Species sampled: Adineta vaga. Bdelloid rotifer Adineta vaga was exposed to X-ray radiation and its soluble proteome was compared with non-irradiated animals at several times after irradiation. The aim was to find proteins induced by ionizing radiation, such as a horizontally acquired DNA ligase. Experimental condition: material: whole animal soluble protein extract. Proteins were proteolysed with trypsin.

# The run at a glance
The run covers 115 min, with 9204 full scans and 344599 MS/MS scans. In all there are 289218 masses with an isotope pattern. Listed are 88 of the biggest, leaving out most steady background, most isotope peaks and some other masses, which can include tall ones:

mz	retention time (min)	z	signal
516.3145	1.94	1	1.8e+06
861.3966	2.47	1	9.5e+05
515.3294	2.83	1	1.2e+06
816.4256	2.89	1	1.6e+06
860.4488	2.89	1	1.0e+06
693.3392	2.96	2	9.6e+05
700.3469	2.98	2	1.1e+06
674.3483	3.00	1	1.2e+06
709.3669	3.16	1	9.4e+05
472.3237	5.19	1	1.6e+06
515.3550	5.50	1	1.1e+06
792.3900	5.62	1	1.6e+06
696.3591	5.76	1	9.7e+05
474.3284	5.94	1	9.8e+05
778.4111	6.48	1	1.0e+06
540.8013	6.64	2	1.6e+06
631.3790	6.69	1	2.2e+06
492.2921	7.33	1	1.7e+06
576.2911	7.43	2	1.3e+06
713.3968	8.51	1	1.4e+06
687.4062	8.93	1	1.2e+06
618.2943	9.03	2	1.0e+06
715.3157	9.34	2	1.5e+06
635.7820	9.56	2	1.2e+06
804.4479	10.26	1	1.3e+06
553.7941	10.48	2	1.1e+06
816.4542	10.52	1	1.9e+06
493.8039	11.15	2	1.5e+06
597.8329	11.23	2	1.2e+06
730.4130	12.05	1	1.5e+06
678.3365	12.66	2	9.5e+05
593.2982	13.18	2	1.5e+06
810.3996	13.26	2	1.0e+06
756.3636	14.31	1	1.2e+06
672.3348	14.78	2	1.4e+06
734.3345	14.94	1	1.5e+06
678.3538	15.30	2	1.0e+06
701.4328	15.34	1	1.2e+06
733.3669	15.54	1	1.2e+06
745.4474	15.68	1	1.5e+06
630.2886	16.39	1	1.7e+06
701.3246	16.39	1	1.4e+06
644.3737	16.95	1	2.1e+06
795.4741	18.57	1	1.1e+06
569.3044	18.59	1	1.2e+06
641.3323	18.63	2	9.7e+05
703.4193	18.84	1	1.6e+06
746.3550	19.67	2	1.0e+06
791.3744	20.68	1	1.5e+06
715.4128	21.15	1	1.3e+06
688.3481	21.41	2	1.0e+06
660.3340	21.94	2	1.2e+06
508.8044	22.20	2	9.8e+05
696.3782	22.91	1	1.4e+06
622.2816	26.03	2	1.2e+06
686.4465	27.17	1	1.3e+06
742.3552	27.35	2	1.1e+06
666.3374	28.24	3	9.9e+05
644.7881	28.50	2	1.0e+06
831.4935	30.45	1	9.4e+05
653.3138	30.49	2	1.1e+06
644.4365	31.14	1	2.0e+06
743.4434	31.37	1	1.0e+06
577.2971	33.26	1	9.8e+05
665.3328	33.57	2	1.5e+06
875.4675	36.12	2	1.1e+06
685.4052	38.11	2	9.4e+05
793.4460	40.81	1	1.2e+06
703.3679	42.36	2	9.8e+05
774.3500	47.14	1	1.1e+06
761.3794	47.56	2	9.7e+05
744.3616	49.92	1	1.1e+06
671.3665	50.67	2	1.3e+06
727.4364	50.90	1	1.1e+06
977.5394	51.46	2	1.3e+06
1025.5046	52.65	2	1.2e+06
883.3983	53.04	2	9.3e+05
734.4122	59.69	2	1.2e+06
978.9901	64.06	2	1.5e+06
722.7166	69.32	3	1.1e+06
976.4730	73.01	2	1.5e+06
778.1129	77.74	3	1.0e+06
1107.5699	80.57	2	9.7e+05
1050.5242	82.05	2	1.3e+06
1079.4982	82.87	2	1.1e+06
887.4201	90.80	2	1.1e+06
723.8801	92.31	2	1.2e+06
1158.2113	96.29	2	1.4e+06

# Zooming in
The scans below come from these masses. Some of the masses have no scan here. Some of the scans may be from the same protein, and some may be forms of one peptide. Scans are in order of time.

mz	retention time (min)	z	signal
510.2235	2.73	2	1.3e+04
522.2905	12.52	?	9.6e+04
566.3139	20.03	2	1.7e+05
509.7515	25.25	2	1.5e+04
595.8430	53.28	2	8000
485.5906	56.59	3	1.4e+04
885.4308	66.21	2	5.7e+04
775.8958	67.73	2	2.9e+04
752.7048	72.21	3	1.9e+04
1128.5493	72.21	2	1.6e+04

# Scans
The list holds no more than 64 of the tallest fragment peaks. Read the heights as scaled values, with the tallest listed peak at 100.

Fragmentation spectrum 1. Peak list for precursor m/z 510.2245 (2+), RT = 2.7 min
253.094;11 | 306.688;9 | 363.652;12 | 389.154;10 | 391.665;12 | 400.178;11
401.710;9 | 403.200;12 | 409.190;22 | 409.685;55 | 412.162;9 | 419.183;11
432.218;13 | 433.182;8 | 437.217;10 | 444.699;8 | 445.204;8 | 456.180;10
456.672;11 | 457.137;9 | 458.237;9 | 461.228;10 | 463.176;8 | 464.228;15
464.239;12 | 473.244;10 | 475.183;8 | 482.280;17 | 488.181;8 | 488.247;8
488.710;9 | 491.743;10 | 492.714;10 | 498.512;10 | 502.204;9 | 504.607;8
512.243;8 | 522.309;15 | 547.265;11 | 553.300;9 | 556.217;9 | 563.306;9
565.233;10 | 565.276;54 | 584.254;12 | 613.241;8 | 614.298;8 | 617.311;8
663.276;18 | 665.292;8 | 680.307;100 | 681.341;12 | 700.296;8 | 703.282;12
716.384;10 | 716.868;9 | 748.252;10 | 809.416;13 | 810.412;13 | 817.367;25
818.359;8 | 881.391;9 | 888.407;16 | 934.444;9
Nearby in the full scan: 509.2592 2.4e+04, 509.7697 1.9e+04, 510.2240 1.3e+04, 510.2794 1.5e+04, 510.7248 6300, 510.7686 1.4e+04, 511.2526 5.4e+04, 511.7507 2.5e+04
Proposed sequence: MAHDTGMTR
Probability correct: 99%
Interpreted peaks: 680.31 y6, 565.28 y5, 817.37 y7, 409.19 y7^2, 663.28 y6-NH3, 888.41 y8, 464.23 y4, 400.18 y7-H2O^2, 547.27 y5-H2O, 556.22 b5, 445.20 y8^2 M+1, 613.24 b6, 444.70 y8^2

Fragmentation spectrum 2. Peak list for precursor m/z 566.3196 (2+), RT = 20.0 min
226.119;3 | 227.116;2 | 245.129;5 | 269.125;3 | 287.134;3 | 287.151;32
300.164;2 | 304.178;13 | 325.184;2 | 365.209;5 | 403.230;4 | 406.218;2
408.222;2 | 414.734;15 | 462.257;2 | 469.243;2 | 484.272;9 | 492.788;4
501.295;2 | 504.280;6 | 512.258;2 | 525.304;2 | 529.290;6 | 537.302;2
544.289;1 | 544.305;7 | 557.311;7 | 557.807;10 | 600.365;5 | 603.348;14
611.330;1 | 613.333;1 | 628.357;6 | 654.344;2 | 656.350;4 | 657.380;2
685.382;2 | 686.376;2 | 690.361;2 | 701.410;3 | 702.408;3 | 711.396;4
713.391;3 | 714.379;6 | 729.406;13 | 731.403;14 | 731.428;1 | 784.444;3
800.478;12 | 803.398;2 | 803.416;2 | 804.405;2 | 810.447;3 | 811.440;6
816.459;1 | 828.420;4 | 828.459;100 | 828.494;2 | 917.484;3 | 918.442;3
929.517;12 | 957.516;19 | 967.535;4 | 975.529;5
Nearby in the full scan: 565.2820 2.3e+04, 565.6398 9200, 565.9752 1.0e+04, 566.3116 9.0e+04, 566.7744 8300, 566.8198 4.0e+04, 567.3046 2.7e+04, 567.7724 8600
Proposed sequence: RPFNITVER
Probability correct: 80%
Other contenders: none of these (confidence 20%)
Interpreted peaks: 828.46 b7, 957.52 b8, 414.73 b7^2, 731.40 y6, 729.41 b6, 929.52 a8, 800.48 a7, 557.81 p-NH3^2, 557.31 p-H2O^2, 628.36 b5, 504.28 y4, 714.38 y6-NH3, 811.44 b7-NH3, 975.53 y8, 600.37 a5, 245.13 int(PF), 365.21 b6^2, 711.40 b6-H2O, 403.23 y3, 701.41 a6, 287.13 y2-NH3, 713.39 y6-H2O, 611.33 b5-NH3

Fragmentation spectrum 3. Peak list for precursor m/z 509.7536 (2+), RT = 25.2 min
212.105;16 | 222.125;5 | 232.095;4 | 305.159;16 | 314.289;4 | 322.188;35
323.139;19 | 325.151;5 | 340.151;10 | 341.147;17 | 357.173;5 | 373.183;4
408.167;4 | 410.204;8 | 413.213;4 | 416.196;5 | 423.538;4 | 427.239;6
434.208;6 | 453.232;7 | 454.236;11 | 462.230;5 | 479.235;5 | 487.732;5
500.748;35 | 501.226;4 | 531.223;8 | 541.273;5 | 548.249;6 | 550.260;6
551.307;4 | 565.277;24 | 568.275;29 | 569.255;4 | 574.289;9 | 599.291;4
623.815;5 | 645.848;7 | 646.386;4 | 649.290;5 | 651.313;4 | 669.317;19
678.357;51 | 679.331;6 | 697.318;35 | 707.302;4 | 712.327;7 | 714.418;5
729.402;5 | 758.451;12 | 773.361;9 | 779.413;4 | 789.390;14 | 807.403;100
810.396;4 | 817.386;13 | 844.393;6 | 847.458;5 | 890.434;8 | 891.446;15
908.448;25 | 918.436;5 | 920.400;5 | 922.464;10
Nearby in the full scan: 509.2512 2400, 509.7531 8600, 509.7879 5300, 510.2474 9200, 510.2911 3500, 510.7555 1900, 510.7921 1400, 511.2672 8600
Proposed sequence: QT[Dehydrated]ELNEFR
Probability correct: 75%
Other contenders: none of these (confidence 25%)
Interpreted peaks: 807.40 y6, 678.36 y5, 697.32 b6, 322.19 y2, 500.75 p-H2O^2, 568.28 b5, 565.28 y4, 323.14 b3-H2O, 341.15 b3, 305.16 y2-NH3, 212.11 b2, 789.39 y6-H2O, 454.24 b4, 890.43 y7, 434.21 y3-NH3, 548.25 y4-NH3, 844.39 b7, 550.26 b5-H2O

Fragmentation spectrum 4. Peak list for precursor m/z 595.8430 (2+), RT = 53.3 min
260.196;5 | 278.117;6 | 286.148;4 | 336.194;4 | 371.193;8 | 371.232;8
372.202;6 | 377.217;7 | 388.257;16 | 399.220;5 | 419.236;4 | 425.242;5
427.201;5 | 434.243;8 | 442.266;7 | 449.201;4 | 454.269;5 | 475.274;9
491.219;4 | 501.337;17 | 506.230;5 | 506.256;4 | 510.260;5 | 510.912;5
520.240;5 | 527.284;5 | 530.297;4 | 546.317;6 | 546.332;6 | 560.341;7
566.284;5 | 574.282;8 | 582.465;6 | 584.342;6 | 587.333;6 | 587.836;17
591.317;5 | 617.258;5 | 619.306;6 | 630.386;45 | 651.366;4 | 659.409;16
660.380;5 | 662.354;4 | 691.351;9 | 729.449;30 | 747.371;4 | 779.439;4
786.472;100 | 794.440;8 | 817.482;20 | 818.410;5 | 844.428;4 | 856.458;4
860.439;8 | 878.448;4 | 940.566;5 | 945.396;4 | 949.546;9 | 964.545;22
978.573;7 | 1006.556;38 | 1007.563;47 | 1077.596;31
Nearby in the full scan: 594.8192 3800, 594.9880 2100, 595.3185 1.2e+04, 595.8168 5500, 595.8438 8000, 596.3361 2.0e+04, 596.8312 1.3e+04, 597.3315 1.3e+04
Proposed sequence: LAGYGVELQIK
Probability correct: 99%
Interpreted peaks: 786.47 y7, 1007.56 y9 M+1, 630.39 y5, 1006.56 y9, 1077.60 y10, 729.45 y6, 501.34 y4, 388.26 y3, 949.55 y8, 475.27 y8^2, 371.23 y3-NH3, 371.19 int(ELQ), 587.33 p-NH3^2, 260.20 y2, 449.20 int(YGVE), 530.30 y10-H2O^2

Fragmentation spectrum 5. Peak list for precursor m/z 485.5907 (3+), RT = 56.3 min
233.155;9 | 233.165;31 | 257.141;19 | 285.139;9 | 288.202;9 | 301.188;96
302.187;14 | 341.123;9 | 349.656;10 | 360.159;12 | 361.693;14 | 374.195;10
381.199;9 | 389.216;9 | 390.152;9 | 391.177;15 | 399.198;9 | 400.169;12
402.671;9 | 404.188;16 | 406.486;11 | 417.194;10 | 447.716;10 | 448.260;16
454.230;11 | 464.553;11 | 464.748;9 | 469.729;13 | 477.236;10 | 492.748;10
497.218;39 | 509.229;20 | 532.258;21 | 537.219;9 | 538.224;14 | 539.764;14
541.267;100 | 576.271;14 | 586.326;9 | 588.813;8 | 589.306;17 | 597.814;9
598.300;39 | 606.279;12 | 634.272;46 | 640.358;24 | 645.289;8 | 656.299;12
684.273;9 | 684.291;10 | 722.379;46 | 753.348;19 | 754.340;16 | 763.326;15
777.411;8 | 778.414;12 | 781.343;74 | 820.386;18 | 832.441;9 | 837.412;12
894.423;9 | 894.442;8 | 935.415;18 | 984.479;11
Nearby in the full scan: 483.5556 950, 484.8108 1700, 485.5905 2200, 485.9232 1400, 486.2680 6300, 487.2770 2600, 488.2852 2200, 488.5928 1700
Proposed sequence: FLLPFDHHFPGK
Probability correct: 99%
Interpreted peaks: 541.27 y9^2, 301.19 y3, 781.34 int(PFDHHF), 722.38 y6, 497.22 int(PFDH), 233.17 a2, 532.26 y9-H2O^2, 820.39 y7-NH3, 589.31 y10-NH3^2, 448.26 y4, 361.69 y6^2, 360.16 int(PFD), 837.41 y7, 984.48 y8, 492.75 y8^2, 390.15 int(DHH), 597.81 y10^2, 588.81 y10-H2O^2

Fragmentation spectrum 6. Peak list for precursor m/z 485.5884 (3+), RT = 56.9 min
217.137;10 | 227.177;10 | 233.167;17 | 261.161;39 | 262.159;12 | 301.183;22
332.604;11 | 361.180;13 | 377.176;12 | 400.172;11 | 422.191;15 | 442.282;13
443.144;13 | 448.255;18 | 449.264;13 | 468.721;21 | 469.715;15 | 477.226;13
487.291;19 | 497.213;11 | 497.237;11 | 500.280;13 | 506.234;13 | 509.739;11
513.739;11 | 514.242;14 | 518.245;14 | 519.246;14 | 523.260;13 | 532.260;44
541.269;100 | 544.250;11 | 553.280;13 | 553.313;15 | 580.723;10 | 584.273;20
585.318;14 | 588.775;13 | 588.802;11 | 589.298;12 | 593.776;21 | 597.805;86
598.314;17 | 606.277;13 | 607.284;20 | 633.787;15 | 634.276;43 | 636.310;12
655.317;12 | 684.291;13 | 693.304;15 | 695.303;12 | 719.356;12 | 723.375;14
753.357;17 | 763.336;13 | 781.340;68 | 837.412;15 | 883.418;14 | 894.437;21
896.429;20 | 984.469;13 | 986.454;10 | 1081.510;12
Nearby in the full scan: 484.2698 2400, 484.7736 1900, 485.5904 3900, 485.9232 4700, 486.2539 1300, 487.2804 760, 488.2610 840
Same precursor as scan 5. Shared peaks include that scan's y3, y4, y7, y8, y9^2 and y10^2.
Proposed sequence: FLLPFDHHFPGK
Probability correct: 99%
Interpreted peaks: 541.27 y9^2, 597.81 y10^2, 781.34 int(PFDHHF), 532.26 y9-H2O^2, 634.28 int(PFDHH), 261.16 b2, 301.18 y3, 448.26 y4, 233.17 a2, 422.19 int(HHF), 837.41 y7, 519.25 int(HHFP), 585.32 y5, 984.47 y8, 361.18 y9^3, 1081.51 y9, 589.30 y10-NH3^2, 588.80 y10-H2O^2, 497.21 int(PFDH)

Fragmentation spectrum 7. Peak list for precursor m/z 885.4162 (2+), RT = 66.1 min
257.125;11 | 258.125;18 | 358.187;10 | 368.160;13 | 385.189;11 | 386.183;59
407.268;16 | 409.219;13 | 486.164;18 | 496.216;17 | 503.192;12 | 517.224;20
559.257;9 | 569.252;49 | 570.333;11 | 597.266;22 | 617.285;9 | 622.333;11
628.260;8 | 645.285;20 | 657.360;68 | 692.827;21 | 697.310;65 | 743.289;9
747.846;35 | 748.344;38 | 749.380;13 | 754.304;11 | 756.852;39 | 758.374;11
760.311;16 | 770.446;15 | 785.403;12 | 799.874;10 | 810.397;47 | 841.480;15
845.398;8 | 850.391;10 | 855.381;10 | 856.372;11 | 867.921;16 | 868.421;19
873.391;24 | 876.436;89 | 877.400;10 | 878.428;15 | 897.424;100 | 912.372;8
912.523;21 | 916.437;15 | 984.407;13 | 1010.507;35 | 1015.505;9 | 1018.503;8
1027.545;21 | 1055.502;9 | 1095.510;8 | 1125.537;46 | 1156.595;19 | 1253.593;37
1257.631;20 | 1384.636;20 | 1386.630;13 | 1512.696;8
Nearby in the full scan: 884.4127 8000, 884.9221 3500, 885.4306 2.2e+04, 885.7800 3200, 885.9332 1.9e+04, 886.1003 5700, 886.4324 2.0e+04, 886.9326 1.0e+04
Proposed sequence: AWQMQDLSLQC[Carbamidomethyl]AYR
Probability correct: 99%
Interpreted peaks: 897.42 y7, 697.31 y5, 386.18 b3, 569.25 y4, 810.40 y6, 1125.54 y9, 756.85 y12^2, 748.34 y12-NH3^2, 1253.59 y10, 1010.51 y8, 747.85 y12-H2O^2, 873.39 b7, 692.83 y11^2, 1384.64 y11, 517.22 b4, 645.29 b5, 258.13 b2, 760.31 b6, 409.22 y3, 503.19 int(QMQD), 856.37 b7-NH3, 358.19 a3, 855.38 b7-H2O, 617.29 a5, 743.29 b6-NH3, 1055.50 b9-H2O, 628.26 b5-NH3, 845.40 a7, 1512.70 y12
Apparently also in the isolation window: ADQFEYVMYGQVYR, charge 2, m/z 884.91; its peaks: 622.33 y5, 754.30 b6, 916.44 y7, 1015.51 y8

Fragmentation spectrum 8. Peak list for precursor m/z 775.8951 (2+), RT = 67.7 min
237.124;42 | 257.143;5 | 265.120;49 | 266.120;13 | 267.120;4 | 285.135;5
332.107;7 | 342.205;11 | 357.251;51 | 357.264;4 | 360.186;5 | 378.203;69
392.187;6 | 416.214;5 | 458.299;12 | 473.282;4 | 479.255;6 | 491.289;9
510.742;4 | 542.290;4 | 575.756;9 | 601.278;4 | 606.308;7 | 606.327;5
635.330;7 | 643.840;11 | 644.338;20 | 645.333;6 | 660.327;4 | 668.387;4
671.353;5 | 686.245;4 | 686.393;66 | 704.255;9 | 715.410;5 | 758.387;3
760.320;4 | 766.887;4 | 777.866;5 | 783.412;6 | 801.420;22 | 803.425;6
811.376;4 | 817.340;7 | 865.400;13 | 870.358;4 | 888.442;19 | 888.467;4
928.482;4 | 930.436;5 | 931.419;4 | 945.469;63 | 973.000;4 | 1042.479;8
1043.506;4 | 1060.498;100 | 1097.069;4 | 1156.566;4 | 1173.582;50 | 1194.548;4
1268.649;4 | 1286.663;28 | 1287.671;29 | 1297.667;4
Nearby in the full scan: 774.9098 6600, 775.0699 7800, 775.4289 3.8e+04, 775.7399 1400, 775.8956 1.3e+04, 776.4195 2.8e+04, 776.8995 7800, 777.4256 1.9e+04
Proposed sequence: TYLLDGSDPMTPLK
Probability correct: 99%
Interpreted peaks: 1060.50 y10, 378.20 b3, 686.39 y6, 945.47 y9, 357.25 y3, 1173.58 y11, 265.12 b2, 237.12 a2, 1287.67 y12 M+1, 1286.66 y12, 801.42 y7, 888.44 y8, 865.40 b8, 458.30 y4, 342.21 int(LLD), 643.84 y12^2, 491.29 b4, 1042.48 y10-H2O, 606.31 b5, 635.33 y12-NH3^2, 783.41 y7-H2O, 645.33 b6-H2O, 360.19 b3-H2O, 766.89 p-H2O^2, 668.39 y6-H2O, 473.28 b4-H2O, 1268.65 y12-H2O, 1194.55 b11, 1156.57 y11-NH3

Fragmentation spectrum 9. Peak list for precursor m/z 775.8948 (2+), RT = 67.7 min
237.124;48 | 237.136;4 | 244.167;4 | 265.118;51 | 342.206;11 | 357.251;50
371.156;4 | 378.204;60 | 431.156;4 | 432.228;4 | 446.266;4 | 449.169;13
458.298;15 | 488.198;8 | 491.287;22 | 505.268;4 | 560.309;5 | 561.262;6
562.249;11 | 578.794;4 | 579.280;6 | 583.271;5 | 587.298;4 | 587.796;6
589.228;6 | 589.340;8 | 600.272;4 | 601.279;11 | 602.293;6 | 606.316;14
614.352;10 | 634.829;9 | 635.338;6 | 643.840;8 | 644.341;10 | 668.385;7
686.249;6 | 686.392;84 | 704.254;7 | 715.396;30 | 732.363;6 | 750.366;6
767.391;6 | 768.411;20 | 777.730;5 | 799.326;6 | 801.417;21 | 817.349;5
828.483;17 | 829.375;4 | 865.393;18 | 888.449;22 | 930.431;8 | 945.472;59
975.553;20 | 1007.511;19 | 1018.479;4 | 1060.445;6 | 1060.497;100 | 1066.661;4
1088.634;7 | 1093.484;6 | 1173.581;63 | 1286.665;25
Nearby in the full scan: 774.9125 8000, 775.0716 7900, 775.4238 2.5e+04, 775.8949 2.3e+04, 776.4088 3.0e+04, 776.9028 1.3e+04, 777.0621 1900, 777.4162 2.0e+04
Same precursor as scan 8 and at about the same time. The peaks in common include scan 8's y6, y7, y8, y9, y10, y11, y12 and y12^2.
Proposed sequence: TYLLDGSDPMTPLK
Probability correct: 99%
Interpreted peaks: 1060.50 y10, 686.39 y6, 1173.58 y11, 378.20 b3, 945.47 y9, 265.12 b2, 357.25 y3, 237.12 a2, 1286.67 y12, 491.29 b4, 888.45 y8, 801.42 y7, 865.39 b8, 458.30 y4, 606.32 b5, 342.21 int(LLD), 644.34 y12^2 M+1, 634.83 y12-H2O^2, 589.34 y5, 643.84 y12^2, 668.39 y6-H2O, 767.39 p-NH3^2, 1093.48 b10, 587.80 y11^2 M+1, 750.37 b7, 732.36 b7-H2O, 587.30 y11^2, 505.27 int(YLLD)

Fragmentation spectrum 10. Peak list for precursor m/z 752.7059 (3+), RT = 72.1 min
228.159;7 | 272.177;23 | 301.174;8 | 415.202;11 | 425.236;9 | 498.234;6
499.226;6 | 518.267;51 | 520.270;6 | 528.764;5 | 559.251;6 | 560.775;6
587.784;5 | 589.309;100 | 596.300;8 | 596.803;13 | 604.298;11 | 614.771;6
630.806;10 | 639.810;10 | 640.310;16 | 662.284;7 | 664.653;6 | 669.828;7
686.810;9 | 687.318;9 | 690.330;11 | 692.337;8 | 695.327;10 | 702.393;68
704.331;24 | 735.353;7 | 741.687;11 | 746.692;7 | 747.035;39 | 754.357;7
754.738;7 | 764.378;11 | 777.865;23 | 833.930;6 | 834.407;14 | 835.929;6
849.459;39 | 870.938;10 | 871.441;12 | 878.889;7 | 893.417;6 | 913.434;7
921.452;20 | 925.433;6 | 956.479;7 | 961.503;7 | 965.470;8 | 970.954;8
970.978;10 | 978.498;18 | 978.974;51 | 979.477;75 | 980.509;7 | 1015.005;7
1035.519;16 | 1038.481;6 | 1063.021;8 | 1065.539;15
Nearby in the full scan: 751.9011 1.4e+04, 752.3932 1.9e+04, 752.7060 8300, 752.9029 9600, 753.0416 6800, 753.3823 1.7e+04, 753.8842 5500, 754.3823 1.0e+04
Proposed sequence: WLDTPLHQEASEFLAT[Formyl]QNK
Probability correct: 85%
Other contenders: none of these (confidence 15%)
Interpreted peaks: 589.31 y5, 979.48 y17^2 M+1, 702.39 y6, 978.97 y17^2, 518.27 y4, 747.04 p-NH3^3, 849.46 y7, 704.33 b12^2, 777.87 b13^2, 272.18 a2, 921.45 y16^2, 978.50 y8, 1035.52 y18^2, 1065.54 y9, 834.41 b14^2, 871.44 y15^2 M+1, 415.20 b3, 639.81 b11^2, 630.81 b11-H2O^2, 870.94 y15^2, 695.33 b12-H2O^2, 425.24 y7^2, 596.30 b10^2, 746.69 p-H2O^3, 925.43 b16-H2O^2, 498.23 b4-H2O, 560.78 b9^2, 587.78 b10-NH3^2

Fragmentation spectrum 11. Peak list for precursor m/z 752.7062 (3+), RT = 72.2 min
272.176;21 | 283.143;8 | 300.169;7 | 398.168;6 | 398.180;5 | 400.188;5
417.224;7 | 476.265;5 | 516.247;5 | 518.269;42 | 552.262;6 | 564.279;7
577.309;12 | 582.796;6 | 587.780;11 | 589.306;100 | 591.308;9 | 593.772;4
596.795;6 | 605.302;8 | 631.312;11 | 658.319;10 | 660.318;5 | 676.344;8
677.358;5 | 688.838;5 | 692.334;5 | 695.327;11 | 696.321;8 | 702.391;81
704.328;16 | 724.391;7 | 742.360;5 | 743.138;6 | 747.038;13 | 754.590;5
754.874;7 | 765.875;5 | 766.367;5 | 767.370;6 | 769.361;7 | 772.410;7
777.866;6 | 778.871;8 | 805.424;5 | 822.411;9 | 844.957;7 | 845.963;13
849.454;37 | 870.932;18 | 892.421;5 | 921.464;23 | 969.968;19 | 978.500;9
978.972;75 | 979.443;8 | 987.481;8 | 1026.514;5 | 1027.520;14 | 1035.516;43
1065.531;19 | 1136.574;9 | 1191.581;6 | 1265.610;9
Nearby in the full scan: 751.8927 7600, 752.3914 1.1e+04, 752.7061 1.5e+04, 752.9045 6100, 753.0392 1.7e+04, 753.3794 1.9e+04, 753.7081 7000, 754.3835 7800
The same precursor as scan 10 and at about the same time. The peaks in common include scan 10's y6, y7, y8, y9, y15^2, y16^2, y17^2 and y18^2.
Proposed sequence: WLDTPLHQEASEFLAT[Formyl]QNK
Probability correct: 80%
Other contenders: none of these (confidence 20%)
Interpreted peaks: 589.31 y5, 702.39 y6, 978.97 y17^2, 1035.52 y18^2, 518.27 y4, 849.45 y7, 921.46 y16^2, 272.18 a2, 1065.53 y9, 969.97 y17-H2O^2, 870.93 y15^2, 704.33 b12^2, 747.04 p-NH3^3, 631.31 b11-NH3^2, 587.78 b10-NH3^2, 695.33 b12-H2O^2, 822.41 y14^2, 1265.61 y11, 978.50 y8, 1136.57 y10, 676.34 int(PLHQEA), 769.36 b13-NH3^2, 300.17 b2, 777.87 b13^2, 1191.58 b10, 552.26 b9-NH3^2, 1026.51 y18-H2O^2, 765.88 y13^2, 516.25 b4, 688.84 y12-NH3^2, 476.27 int(PLHQ)

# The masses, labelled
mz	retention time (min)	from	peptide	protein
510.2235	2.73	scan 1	MAHDTGMTR	PHD-type domain-containing protein (A0A814N4J9)
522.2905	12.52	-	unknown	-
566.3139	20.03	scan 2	RPFNITVER (uncertain)	-
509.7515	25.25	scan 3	QT[Dehydrated]ELNEFR (uncertain)	PHD-type domain-containing protein (A0A814N4J9), if the peptide is right
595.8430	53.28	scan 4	LAGYGVELQIK	PHD-type domain-containing protein (A0A814N4J9)
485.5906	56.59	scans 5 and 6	FLLPFDHHFPGK	PHD-type domain-containing protein (A0A814N4J9)
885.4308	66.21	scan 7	AWQMQDLSLQC[Carbamidomethyl]AYR	PHD-type domain-containing protein (A0A814N4J9)
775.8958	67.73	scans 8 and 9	TYLLDGSDPMTPLK	PHD-type domain-containing protein (A0A814N4J9)
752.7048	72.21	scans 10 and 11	WLDTPLHQEASEFLAT[Formyl]QNK	PHD-type domain-containing protein (A0A814N4J9)
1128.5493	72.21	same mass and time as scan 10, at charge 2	WLDTPLHQEASEFLAT[Formyl]QNK	PHD-type domain-containing protein (A0A814N4J9)

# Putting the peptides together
- Scans 1, 4, 5, 6, 7, 8, 9 and 10: 6 peptides of PHD-type domain-containing protein (XAT740_LOCUS17707, A0A814N4J9, Adineta ricciae). These scans cover residues 1213-1231, 1297-1305, 1337-1348, 1407-1417 and 1472-1499 of its 2726 residues. Scans 3 and 11 may belong here too.